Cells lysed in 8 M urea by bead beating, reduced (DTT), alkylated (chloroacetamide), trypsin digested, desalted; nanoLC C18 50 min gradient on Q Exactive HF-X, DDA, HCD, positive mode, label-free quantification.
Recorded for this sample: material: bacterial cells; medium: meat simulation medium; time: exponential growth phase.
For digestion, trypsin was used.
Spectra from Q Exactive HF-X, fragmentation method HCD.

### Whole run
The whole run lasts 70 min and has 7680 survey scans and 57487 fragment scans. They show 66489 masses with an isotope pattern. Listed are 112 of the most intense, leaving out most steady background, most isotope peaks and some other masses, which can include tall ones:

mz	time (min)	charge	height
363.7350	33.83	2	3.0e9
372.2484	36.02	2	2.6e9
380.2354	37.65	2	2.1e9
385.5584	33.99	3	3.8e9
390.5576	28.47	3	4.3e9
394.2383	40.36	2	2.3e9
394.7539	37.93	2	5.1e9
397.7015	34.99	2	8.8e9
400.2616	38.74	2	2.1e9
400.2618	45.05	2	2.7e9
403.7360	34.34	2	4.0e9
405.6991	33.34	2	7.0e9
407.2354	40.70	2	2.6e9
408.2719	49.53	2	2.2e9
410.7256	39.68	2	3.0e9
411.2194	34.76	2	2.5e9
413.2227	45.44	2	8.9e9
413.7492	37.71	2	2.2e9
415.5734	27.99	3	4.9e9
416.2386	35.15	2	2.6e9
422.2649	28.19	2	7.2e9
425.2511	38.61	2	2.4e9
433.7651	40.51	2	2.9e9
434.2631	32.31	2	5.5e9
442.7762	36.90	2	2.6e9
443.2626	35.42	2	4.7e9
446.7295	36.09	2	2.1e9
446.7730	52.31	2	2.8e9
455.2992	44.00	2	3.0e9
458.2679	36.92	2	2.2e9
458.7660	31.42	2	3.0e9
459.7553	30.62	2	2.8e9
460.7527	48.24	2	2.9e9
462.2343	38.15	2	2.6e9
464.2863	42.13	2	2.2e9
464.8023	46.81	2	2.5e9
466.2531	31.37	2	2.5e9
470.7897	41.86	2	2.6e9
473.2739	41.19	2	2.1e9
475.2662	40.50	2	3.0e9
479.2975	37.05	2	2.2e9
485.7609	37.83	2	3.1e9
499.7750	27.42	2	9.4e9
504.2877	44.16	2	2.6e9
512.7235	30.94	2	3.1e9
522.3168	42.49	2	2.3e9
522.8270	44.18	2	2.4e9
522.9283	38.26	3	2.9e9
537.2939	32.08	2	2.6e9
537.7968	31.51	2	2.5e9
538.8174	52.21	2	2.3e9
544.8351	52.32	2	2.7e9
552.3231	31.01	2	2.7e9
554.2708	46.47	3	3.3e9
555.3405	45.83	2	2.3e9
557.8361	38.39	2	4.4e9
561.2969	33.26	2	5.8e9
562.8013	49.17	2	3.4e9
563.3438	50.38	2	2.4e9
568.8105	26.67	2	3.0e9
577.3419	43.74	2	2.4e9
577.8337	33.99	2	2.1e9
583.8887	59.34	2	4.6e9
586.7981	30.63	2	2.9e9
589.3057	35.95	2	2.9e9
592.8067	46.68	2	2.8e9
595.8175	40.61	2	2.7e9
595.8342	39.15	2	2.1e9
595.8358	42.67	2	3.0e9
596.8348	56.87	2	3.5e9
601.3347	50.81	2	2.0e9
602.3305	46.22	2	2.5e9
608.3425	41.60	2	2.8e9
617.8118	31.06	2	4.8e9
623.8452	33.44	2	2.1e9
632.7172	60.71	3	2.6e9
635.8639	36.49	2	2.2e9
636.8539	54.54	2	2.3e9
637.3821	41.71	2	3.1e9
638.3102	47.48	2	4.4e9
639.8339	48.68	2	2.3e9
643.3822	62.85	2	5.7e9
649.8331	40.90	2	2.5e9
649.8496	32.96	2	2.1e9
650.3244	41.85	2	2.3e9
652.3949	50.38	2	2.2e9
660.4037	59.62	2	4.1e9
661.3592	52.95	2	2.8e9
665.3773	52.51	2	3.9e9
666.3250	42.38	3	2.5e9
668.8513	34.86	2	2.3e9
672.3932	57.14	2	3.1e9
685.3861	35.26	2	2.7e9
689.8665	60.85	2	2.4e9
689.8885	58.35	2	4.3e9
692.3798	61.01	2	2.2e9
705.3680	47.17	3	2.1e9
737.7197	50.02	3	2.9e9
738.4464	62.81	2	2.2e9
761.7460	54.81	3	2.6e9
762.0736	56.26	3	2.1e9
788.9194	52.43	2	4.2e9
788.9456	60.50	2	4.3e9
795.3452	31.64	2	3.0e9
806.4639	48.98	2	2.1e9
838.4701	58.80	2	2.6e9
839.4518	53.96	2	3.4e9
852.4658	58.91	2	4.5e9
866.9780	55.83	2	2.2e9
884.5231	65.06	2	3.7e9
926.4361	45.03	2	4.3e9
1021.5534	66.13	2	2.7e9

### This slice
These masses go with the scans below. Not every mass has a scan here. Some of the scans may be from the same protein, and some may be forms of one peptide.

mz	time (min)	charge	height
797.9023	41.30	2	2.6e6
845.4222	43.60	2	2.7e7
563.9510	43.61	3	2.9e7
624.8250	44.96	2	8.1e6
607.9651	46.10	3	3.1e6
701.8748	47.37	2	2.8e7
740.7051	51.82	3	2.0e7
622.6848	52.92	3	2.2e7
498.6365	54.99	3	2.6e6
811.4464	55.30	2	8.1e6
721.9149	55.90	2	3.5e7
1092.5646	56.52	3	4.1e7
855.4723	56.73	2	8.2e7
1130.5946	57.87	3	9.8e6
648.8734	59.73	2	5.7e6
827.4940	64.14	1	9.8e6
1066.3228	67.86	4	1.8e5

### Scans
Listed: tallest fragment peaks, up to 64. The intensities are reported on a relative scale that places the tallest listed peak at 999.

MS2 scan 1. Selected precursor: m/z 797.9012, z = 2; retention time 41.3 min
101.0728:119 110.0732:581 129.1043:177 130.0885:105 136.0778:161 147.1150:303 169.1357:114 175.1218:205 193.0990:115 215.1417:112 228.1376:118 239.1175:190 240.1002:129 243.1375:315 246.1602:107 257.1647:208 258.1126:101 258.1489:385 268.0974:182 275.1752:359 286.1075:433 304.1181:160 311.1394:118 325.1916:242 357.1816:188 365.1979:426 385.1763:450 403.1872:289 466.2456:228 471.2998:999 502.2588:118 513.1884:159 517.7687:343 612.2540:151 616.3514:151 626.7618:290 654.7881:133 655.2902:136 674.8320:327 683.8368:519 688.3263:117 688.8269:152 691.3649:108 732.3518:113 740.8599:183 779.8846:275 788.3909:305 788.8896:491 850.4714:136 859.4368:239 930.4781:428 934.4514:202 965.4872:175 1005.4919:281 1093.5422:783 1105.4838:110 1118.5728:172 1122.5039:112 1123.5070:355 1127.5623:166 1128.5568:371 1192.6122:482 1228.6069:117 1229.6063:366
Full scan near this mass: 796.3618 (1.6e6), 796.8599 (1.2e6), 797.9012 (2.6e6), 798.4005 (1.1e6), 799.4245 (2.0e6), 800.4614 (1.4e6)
Best hit: DSTVVYANEGEAIAR - near certain, 99%
Source protein: Tagatose 1,6-diphosphate aldolase (lacD, A0A1D2LMW7)
Peak identities: 175.1218 (y1), 246.1602 (y2), 616.3514 (y6), 859.4368 (y8), 930.4781 (y9), 1093.5422 (y10), 1192.6122 (y11), 304.1181 (b3), 403.1872 (b4), 502.2588 (b5), 286.1075 (b3-H2O), 385.1763 (b4-H2O), 788.8896 (precursor-H2O^2), 240.1002 (GEA-H2O internal), 258.1126 (GEA internal), 136.0778 (immonium Y)

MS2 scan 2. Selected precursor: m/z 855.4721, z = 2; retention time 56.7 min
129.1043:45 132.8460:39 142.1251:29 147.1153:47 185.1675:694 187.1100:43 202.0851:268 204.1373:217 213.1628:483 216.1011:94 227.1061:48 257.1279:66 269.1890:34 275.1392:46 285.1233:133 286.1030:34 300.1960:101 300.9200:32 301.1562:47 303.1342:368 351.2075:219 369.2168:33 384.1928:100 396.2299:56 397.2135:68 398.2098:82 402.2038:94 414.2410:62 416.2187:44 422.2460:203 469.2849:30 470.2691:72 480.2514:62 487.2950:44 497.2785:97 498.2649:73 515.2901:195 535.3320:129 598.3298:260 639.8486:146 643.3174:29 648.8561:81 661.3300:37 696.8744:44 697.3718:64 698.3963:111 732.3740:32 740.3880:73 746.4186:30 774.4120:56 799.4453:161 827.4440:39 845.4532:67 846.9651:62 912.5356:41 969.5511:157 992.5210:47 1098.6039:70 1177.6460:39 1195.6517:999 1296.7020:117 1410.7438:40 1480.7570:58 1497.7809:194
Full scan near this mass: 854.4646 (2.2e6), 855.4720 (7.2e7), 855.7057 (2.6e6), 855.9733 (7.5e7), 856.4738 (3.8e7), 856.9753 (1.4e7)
Best hit: IVSNTPEGLTYLAFGK - near certain, 99%
Source protein: Monooxygenase (BTBSAS_90075, A0A1D2KYR8)
Peak identities: 147.1153 (y1), 204.1373 (y2), 351.2075 (y3), 422.2460 (y4), 535.3320 (y5), 698.3963 (y6), 799.4453 (y7), 912.5356 (y8), 969.5511 (y9), 1098.6039 (y10), 1195.6517 (y11), 598.3298 (y11^2), 1296.7020 (y12), 648.8561 (y12^2), 1410.7438 (y13), 1497.7809 (y14), 213.1628 (b2), 300.1960 (b3), 414.2410 (b4), 515.2901 (b5), 129.1043 (y1-H2O), 187.1100 (y2-NH3), 1177.6460 (y11-H2O), 639.8486 (y12-H2O^2), 696.8744 (y13-H2O^2), 1480.7570 (y14-NH3), 740.3880 (y14-H2O^2), 396.2299 (b4-H2O), 397.2135 (b4-NH3), 497.2785 (b5-H2O), 498.2649 (b5-NH3), 185.1675 (a2), 487.2950 (a5), 846.9651 (precursor-NH3^2), 202.0851 (SN internal), 216.1011 (NT internal), 227.1061 (PE internal), 285.1233 (SNT-H2O internal), 301.1562 (VSN internal), 303.1342 (SNT internal), 402.2038 (VSNT internal), 661.3300 (PEGLTY internal), 697.3718 (y13-H2O^2 isotope)

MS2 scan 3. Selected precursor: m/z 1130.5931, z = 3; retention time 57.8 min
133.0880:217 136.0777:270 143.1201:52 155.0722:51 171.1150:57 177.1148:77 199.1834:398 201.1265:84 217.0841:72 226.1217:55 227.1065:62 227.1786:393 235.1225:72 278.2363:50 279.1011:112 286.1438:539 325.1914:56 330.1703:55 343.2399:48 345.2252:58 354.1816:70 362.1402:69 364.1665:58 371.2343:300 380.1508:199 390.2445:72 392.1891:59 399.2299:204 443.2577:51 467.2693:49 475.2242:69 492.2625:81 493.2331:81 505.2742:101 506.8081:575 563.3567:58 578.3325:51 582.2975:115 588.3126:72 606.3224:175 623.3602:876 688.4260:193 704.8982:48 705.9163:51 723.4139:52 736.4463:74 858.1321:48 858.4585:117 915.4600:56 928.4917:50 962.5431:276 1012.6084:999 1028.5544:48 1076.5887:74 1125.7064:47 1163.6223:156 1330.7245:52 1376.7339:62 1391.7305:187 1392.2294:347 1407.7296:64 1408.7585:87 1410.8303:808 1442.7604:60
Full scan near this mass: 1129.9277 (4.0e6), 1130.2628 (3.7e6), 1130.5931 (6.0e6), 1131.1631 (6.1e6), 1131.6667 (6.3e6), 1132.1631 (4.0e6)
Best hit: LLYDTPAGQLDYGIITNYNVSNPEIPHEKI at M+2 - likely, 80% / LLYDTPAGQLDYGIITN[Deamidated]YNVSNPEIPHEKI at M+1 - long shot, 5%
Source protein: Monooxygenase (BTBSAS_90075, A0A1D2KYR8)
Peak identities for the leading candidate: 623.3602 (y5), 736.4463 (y6), 962.5431 (y8), 1076.5887 (y9), 1163.6223 (y10), 1376.7339 (y12), 1391.7305 (y25^2), 227.1786 (b2), 390.2445 (b3), 505.2742 (b4), 606.3224 (b5), 371.2343 (y3-H2O), 588.3126 (b5-H2O), 199.1834 (a2), 226.1217 (PAG internal), 354.1816 (PAGQ internal), 362.1402 (YDT-H2O internal), 364.1665 (PHE internal), 380.1508 (YDT internal), 392.1891 (LYD internal), 467.2693 (PAGQL internal), 492.2625 (PHEK internal), 493.2331 (LYDT internal), 582.2975 (PAGQLD internal), 136.0777 (immonium Y), 1392.2294 (y25^2 isotope)

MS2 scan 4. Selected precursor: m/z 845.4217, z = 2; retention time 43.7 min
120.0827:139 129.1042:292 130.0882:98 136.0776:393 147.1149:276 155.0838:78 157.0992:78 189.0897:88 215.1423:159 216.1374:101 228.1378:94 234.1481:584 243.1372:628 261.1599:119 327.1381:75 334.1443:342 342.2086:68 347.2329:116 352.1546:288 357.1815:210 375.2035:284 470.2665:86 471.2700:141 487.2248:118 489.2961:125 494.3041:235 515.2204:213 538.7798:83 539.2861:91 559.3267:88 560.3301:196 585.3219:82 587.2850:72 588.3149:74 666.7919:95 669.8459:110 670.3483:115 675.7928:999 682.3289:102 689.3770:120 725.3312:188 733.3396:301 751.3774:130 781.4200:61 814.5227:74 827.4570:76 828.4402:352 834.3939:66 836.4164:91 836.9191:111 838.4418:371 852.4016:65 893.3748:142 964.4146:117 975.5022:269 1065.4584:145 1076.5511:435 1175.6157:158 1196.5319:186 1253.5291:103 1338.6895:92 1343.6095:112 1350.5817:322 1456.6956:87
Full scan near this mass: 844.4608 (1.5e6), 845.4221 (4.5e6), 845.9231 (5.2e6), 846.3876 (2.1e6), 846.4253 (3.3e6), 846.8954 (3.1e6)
Best hit: TSYYVTHGTADFLSK - near certain, 99%
Source protein: Monooxygenase (BTBSAS_90075, A0A1D2KYR8)
Peak identities: 147.1149 (y1), 234.1481 (y2), 347.2329 (y3), 494.3041 (y4), 781.4200 (y7), 838.4418 (y8), 975.5022 (y9), 1076.5511 (y10), 538.7798 (y10^2), 1175.6157 (y11), 588.3149 (y11^2), 1338.6895 (y12), 669.8459 (y12^2), 751.3774 (y13^2), 189.0897 (b2), 352.1546 (b3), 515.2204 (b4), 852.4016 (b7), 1196.5319 (b11), 1343.6095 (b12), 1456.6956 (b13), 129.1042 (y1-H2O), 130.0882 (y1-NH3), 216.1374 (y2-H2O), 334.1443 (b3-H2O), 834.3939 (b7-H2O), 487.2248 (a4), 836.4164 (precursor-H2O^2), 327.1381 (YY internal), 120.0827 (immonium F), 136.0776 (immonium Y), 539.2861 (y10^2 isotope), 670.3483 (y12^2 isotope), 836.9191 (precursor-H2O^2 isotope)
Apparently also in the isolation window: LEVPGMTAC[Carbamidomethyl]PNC[Carbamidomethyl]GASK/2 at m/z 846.39, with 243.1372 (b2), 342.2086 (b3), 733.3396 (y7), 893.3748 (y8), 964.4146 (y9), 1065.4584 (y10), 1253.5291 (y12), 1350.5817 (y13)

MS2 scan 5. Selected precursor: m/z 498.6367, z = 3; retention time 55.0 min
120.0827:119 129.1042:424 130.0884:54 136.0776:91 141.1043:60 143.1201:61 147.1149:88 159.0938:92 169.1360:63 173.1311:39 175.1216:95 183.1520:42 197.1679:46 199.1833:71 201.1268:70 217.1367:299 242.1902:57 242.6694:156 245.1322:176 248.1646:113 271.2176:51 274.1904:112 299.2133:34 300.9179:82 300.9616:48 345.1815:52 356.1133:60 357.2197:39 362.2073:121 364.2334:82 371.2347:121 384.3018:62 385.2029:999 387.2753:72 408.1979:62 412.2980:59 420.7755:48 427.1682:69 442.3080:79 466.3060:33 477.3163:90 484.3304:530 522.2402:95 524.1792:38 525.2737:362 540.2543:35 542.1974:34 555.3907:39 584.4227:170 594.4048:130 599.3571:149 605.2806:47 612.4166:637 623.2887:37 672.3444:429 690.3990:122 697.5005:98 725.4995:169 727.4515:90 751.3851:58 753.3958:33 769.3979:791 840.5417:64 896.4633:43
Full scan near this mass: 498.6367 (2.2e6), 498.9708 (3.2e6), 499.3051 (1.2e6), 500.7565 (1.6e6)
Best hit: KITVLGIPFYNTK - near certain, 99%
Source protein: Glycosyltransferase (CNY62_06940, A0A291BY00)
Peak identities: 147.1149 (y1), 248.1646 (y2), 362.2073 (y3), 525.2737 (y4), 672.3444 (y5), 769.3979 (y6), 385.2029 (y6^2), 242.1902 (b2), 442.3080 (b4), 555.3907 (b5), 612.4166 (b6), 725.4995 (b7), 129.1042 (y1-H2O), 130.0884 (y1-NH3), 345.1815 (y3-NH3), 751.3851 (y6-H2O), 594.4048 (b6-H2O), 584.4227 (a6), 173.1311 (TV-CO internal), 201.1268 (TV internal), 217.1367 (PF-CO internal), 245.1322 (PF internal), 371.2347 (TVLG internal), 408.1979 (PFY internal), 522.2402 (PFYN internal), 623.2887 (PFYNT internal), 120.0827 (immonium F), 136.0776 (immonium Y)

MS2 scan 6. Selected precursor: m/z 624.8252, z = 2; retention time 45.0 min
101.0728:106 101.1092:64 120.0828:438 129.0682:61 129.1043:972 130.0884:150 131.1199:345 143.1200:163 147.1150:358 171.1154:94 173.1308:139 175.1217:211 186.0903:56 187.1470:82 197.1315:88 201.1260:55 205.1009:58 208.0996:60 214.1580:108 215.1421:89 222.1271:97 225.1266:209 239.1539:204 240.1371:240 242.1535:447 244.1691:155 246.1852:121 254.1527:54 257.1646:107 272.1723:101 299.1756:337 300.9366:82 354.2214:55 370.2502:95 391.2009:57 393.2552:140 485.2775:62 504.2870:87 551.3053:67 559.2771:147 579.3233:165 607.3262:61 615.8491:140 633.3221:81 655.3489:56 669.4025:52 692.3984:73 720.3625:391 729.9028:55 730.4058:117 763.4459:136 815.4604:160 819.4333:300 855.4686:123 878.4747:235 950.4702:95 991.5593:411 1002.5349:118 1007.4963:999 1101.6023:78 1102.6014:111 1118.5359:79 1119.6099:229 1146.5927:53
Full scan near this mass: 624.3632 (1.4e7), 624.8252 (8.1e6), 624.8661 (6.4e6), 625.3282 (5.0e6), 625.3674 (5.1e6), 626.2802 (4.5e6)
Best hit: LQGMVSELTDR - near certain, 99%
Source protein: Glycosyltransferase (CNY62_06940, A0A291BY00)
Peak identities: 175.1217 (y1), 391.2009 (y3), 504.2870 (y4), 720.3625 (y6), 819.4333 (y7), 950.4702 (y8), 1007.4963 (y9), 242.1535 (b2), 299.1756 (b3), 1118.5359 (y10-NH3), 559.2771 (y10-H2O^2), 225.1266 (b2-NH3), 214.1580 (a2), 101.0728 (immonium Q)

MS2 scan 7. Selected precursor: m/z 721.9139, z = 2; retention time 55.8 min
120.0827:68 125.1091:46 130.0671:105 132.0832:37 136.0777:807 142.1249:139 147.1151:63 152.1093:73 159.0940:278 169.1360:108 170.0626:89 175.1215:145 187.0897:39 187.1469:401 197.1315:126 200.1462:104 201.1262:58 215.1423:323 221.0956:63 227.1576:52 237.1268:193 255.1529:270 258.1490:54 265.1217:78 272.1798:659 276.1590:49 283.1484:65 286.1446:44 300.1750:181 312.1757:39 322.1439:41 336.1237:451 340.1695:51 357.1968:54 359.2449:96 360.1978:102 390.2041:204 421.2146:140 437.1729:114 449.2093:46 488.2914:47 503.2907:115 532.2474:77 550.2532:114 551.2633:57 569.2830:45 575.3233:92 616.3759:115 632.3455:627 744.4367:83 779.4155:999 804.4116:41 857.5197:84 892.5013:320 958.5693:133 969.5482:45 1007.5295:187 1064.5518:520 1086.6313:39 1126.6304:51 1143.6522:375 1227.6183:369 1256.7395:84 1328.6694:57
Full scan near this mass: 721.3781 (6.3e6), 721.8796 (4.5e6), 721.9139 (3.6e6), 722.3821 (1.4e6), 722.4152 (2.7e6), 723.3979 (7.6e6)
Best hit: WLGQTLQLINEK - near certain, 99%
Source protein: Serine/threonine phosphatase stp (prpC, A0A1D2L429)
Peak identities: 147.1151 (y1), 276.1590 (y2), 390.2041 (y3), 503.2907 (y4), 616.3759 (y5), 744.4367 (y6), 857.5197 (y7), 958.5693 (y8), 1086.6313 (y9), 1143.6522 (y10), 1256.7395 (y11), 300.1750 (b2), 357.1968 (b3), 258.1490 (y2-H2O), 1126.6304 (y10-NH3), 569.2830 (b5-NH3), 272.1798 (a2), 159.0940 (immonium W)
Apparently also in the isolation window: LTYGDIFGSEALR/2 at m/z 721.38, with 175.1215 (y1), 215.1423 (b2), 359.2449 (y3), 488.2914 (y4), 575.3233 (y5), 632.3455 (y6), 779.4155 (y7), 892.5013 (y8), 1007.5295 (y9), 1064.5518 (y10), 1227.6183 (y11), 1328.6694 (y12)

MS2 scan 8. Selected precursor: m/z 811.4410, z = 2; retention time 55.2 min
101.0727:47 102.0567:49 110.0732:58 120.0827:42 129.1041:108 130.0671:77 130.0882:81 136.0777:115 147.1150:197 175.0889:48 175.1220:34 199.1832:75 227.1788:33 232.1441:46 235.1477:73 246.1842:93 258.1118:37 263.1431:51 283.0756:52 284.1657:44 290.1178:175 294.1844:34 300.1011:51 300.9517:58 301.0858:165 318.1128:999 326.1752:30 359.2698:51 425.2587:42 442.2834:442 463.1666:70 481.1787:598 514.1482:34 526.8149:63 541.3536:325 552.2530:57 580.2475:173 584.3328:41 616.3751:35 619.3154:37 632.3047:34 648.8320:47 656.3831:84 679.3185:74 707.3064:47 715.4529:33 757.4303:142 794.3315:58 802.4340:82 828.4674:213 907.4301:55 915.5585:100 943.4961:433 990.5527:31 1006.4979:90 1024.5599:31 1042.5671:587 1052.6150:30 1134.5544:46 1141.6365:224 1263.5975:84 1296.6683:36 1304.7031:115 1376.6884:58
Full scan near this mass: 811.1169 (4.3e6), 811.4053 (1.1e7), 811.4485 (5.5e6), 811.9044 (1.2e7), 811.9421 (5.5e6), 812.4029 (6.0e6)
Best hit: [Gln->pyro-Glu]-QITEDHSLVQELVK - near certain, 99%
Source protein: Serine/threonine phosphatase stp (prpC, A0A1D2L429)
Peak identities: 147.1150 (y1), 246.1842 (y2), 359.2698 (y3), 616.3751 (y5), 715.4529 (y6), 915.5585 (y8), 1052.6150 (y9), 526.8149 (y9^2), 584.3328 (y10^2), 326.1752 (b3), 707.3064 (b6), 794.3315 (b7), 907.4301 (b8), 1006.4979 (b9), 1134.5544 (b10), 1263.5975 (b11), 632.3047 (b11^2), 1376.6884 (b12), 129.1041 (y1-H2O), 130.0882 (y1-NH3), 802.4340 (precursor-H2O^2), 101.0727 (immonium Q), 102.0567 (immonium E), 110.0732 (immonium H)

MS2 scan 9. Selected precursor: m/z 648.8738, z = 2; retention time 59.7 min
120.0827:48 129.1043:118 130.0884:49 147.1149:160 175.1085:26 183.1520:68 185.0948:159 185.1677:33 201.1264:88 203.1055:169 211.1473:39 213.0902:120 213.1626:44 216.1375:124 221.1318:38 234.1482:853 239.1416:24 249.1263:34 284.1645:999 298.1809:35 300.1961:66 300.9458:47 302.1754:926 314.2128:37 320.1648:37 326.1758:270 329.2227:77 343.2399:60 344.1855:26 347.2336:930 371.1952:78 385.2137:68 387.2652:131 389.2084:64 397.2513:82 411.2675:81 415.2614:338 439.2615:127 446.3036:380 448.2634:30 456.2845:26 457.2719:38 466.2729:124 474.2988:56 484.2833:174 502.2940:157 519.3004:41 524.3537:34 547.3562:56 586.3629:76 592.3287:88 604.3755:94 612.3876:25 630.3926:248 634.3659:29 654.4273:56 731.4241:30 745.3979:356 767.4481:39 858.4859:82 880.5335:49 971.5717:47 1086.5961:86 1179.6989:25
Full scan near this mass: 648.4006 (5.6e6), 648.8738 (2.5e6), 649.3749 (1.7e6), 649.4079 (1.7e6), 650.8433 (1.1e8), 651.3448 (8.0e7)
Best hit: LPDLLPEWSVK - very likely, 90% / LPDLLPEWVSK - long shot, 5%
Source protein: Tagatose 1,6-diphosphate aldolase (lacD, A0A1D2LMW7)
Peak identities for the leading candidate: 147.1149 (y1), 519.3004 (y4), 745.3979 (y6), 858.4859 (y7), 971.5717 (y8), 1086.5961 (y9), 592.3287 (y10^2), 211.1473 (b2), 326.1758 (b3), 439.2615 (b4), 129.1043 (y1-H2O), 130.0884 (y1-NH3), 183.1520 (a2), 298.1809 (a3), 411.2675 (a4)

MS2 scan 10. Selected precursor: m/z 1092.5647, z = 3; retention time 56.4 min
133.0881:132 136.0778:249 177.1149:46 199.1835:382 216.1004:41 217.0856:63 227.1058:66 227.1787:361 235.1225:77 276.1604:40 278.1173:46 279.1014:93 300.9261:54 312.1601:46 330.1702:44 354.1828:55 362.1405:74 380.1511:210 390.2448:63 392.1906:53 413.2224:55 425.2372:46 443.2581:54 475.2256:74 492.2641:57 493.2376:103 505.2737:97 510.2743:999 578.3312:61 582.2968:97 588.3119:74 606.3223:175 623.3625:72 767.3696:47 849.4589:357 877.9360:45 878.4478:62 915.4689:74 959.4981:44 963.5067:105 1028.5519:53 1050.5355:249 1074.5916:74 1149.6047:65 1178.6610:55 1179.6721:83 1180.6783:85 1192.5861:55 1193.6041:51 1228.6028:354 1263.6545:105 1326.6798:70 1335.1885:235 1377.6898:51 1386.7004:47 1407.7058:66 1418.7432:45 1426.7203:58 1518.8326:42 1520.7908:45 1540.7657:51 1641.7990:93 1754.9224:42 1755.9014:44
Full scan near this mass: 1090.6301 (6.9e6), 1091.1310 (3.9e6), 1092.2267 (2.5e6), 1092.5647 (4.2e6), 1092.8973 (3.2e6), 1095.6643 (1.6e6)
Best hit: LLYDTPAGQLDYGIITNYNVSNPEIPHEK at M+1 - near certain, 99%
Source protein: Monooxygenase (BTBSAS_90075, A0A1D2KYR8)
Peak identities: 276.1604 (y2), 413.2224 (y3), 510.2743 (y4), 623.3625 (y5), 849.4589 (y7), 425.2372 (y7^2), 963.5067 (y8), 1050.5355 (y9), 1149.6047 (y10), 1263.6545 (y11), 1426.7203 (y12), 1540.7657 (y13), 1641.7990 (y14), 1335.1885 (y24^2), 227.1787 (b2), 390.2448 (b3), 505.2737 (b4), 606.3223 (b5), 959.4981 (b9), 1407.7058 (b13), 1520.7908 (b14), 492.2641 (y4-H2O), 1326.6798 (y24-NH3^2), 588.3119 (b5-H2O), 199.1835 (a2), 578.3312 (a5), 216.1004 (TN internal), 217.0856 (DT internal), 227.1058 (PE internal), 235.1225 (PH internal), 278.1173 (NY internal), 279.1014 (YD internal), 354.1828 (PAGQ internal), 362.1405 (YDT-H2O internal), 380.1511 (YDT internal), 392.1906 (LYD internal), 493.2376 (LYDT internal), 582.2968 (PAGQLD internal), 136.0778 (immonium Y)

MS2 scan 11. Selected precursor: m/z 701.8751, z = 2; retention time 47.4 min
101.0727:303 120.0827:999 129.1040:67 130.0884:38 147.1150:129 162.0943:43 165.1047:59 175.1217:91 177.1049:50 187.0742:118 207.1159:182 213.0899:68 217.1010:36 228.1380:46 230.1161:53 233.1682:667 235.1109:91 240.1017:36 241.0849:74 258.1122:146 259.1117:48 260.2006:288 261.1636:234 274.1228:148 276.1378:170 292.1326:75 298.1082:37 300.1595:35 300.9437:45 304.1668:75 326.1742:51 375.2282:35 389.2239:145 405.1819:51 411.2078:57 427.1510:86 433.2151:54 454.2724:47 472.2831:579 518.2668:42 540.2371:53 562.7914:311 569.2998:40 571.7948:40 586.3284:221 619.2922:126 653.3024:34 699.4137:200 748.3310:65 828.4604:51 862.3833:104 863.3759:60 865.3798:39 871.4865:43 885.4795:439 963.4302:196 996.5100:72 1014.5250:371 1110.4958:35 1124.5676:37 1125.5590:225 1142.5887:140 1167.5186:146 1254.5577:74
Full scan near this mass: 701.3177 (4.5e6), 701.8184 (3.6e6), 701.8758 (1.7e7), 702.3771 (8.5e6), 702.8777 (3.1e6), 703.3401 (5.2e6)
Best hit: LFQEGELNPDLK - near certain, 99%
Source protein: Serine/threonine phosphatase stp (prpC, A0A1D2L429)
Peak identities: 147.1150 (y1), 260.2006 (y2), 375.2282 (y3), 472.2831 (y4), 586.3284 (y5), 699.4137 (y6), 828.4604 (y7), 885.4795 (y8), 1014.5250 (y9), 1142.5887 (y10), 571.7948 (y10^2), 261.1636 (b2), 389.2239 (b3), 518.2668 (b4), 129.1040 (y1-H2O), 130.0884 (y1-NH3), 454.2724 (y4-H2O), 569.2998 (y5-NH3), 996.5100 (y9-H2O), 1124.5676 (y10-H2O), 1125.5590 (y10-NH3), 562.7914 (y10-H2O^2), 233.1682 (a2), 187.0742 (EG internal), 213.0899 (PD internal), 228.1380 (LN internal), 230.1161 (QE-CO internal), 240.1017 (QE-H2O internal), 258.1122 (QE internal), 276.1378 (FQ internal), 300.1595 (GEL internal), 326.1742 (PDL internal), 405.1819 (FQE internal), 101.0727 (immonium Q), 120.0827 (immonium F)

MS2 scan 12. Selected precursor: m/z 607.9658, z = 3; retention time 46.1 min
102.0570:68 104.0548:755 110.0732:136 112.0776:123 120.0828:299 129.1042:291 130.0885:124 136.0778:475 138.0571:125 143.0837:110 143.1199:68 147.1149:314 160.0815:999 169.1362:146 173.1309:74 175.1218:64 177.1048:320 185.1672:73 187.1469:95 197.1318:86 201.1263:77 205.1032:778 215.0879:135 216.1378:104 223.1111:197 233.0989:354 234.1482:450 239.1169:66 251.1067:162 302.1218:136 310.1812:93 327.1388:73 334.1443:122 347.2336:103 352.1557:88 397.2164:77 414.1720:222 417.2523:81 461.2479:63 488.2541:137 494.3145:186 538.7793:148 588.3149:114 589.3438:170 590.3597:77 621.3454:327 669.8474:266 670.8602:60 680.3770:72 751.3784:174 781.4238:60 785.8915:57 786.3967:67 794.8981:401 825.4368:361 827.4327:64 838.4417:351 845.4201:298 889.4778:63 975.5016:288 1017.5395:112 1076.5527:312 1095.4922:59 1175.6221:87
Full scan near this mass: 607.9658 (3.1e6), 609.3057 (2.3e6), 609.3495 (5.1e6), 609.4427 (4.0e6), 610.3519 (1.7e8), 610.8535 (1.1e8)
Best hit: MTSYYVTHGTADFLSK at M+1 - near certain, 99%
Source protein: Monooxygenase (BTBSAS_90075, A0A1D2KYR8)
Peak identities: 147.1149 (y1), 234.1482 (y2), 347.2336 (y3), 680.3770 (y6), 781.4238 (y7), 838.4417 (y8), 975.5016 (y9), 488.2541 (y9^2), 1076.5527 (y10), 538.7793 (y10^2), 1175.6221 (y11), 588.3149 (y11^2), 669.8474 (y12^2), 751.3784 (y13^2), 794.8981 (y14^2), 845.4201 (y15^2), 233.0989 (b2), 129.1042 (y1-H2O), 130.0885 (y1-NH3), 216.1378 (y2-H2O), 785.8915 (y14-H2O^2), 215.0879 (b2-H2O), 302.1218 (b3-H2O), 205.1032 (a2), 173.1309 (VT-CO internal), 201.1263 (VT internal), 223.1111 (SY-CO internal), 239.1169 (TH internal), 251.1067 (SY internal), 327.1388 (YY internal), 334.1443 (ADF internal), 352.1557 (TSY internal), 414.1720 (SYY internal), 104.0548 (immonium M), 110.0732 (immonium H), 120.0828 (immonium F), 136.0778 (immonium Y), 786.3967 (y14-H2O^2 isotope)

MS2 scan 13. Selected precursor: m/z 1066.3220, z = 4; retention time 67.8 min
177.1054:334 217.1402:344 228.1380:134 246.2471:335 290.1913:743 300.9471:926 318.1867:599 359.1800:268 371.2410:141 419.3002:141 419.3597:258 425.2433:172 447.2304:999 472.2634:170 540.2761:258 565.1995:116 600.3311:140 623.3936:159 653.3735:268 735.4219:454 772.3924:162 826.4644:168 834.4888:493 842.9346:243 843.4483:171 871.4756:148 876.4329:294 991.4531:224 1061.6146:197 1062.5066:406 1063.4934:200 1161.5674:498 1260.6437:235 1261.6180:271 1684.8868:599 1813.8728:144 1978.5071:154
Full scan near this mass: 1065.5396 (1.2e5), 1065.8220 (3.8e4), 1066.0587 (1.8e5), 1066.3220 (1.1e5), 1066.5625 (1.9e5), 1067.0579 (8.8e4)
Best hit: none found

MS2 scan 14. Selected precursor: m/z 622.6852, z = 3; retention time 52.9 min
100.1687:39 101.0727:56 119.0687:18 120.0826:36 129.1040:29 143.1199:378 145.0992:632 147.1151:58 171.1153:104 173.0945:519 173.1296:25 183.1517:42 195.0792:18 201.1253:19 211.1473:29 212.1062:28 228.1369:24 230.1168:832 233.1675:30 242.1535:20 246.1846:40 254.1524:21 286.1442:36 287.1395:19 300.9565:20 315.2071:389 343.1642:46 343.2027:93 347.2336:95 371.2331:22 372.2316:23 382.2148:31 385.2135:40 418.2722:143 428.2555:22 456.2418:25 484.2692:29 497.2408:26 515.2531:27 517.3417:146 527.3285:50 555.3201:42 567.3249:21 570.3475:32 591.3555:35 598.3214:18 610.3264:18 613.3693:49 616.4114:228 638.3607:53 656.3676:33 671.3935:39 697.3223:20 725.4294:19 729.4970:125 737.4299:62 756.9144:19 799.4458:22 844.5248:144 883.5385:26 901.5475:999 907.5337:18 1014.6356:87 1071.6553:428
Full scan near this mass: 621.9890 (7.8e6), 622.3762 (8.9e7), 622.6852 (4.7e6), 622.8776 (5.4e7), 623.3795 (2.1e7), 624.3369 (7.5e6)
Compared with scan 2, this peptide measures about 156.10 Da heavier. Recurring here: that scan's y1, y7 and y11^2. Moved by the same mass: that scan's b5 to 671.3935 (b6 here).
Best hit: RIVSNTPEGLTYLAFGK - toss-up, 60%
Source protein: Monooxygenase (BTBSAS_90075, A0A1D2KYR8), if the peptide is right
Peak identities: 147.1151 (y1), 799.4458 (y7), 598.3214 (y11^2), 671.3935 (b6), 129.1040 (y1-H2O), 120.0826 (immonium F)

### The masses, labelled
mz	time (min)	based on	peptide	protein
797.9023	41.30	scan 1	DSTVVYANEGEAIAR	lacD
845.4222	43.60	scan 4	TSYYVTHGTADFLSK	Monooxygenase (A0A1D2KYR8)
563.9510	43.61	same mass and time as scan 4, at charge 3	TSYYVTHGTADFLSK	Monooxygenase (A0A1D2KYR8)
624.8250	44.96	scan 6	LQGMVSELTDR	Glycosyltransferase (A0A291BY00)
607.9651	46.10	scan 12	MTSYYVTHGTADFLSK at M+1	Monooxygenase (A0A1D2KYR8)
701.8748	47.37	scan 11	LFQEGELNPDLK	prpC
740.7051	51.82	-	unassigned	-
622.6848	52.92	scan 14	RIVSNTPEGLTYLAFGK (uncertain)	Monooxygenase (A0A1D2KYR8), if the peptide is right
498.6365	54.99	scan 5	KITVLGIPFYNTK	Glycosyltransferase (A0A291BY00)
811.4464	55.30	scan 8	[Gln->pyro-Glu]-QITEDHSLVQELVK	prpC
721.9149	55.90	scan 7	WLGQTLQLINEK	prpC
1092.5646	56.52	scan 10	LLYDTPAGQLDYGIITNYNVSNPEIPHEK at M+1	Monooxygenase (A0A1D2KYR8)
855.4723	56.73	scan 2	IVSNTPEGLTYLAFGK	Monooxygenase (A0A1D2KYR8)
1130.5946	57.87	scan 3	LLYDTPAGQLDYGIITNYNVSNPEIPHEKI at M+2 (uncertain)	Monooxygenase (A0A1D2KYR8)
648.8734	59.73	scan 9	LPDLLPEWSVK	lacD
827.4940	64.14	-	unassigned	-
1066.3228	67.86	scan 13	unassigned	-

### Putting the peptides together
- Scans 1 and 9: 2 peptides of Tagatose 1,6-diphosphate aldolase (lacD, A0A1D2LMW7). These scans cover residues 100-110 and 278-292 of its 319 residues.
- Scans 2, 3, 4, 10 and 12: 5 peptides of Monooxygenase (BTBSAS_90075, A0A1D2KYR8). These scans cover residues 1-16, 91-106 and 140-169 of its 169 residues. Scan 14 may belong here too.
- Scans 5 and 6: 2 peptides of Glycosyltransferase (CNY62_06940, A0A291BY00). These scans cover residues 4-27 of its 243 residues.
- Scans 7, 8 and 11: 3 peptides of Serine/threonine phosphatase stp (prpC, A0A1D2L429). These scans cover residues 74-97 and 134-147 of its 250 residues.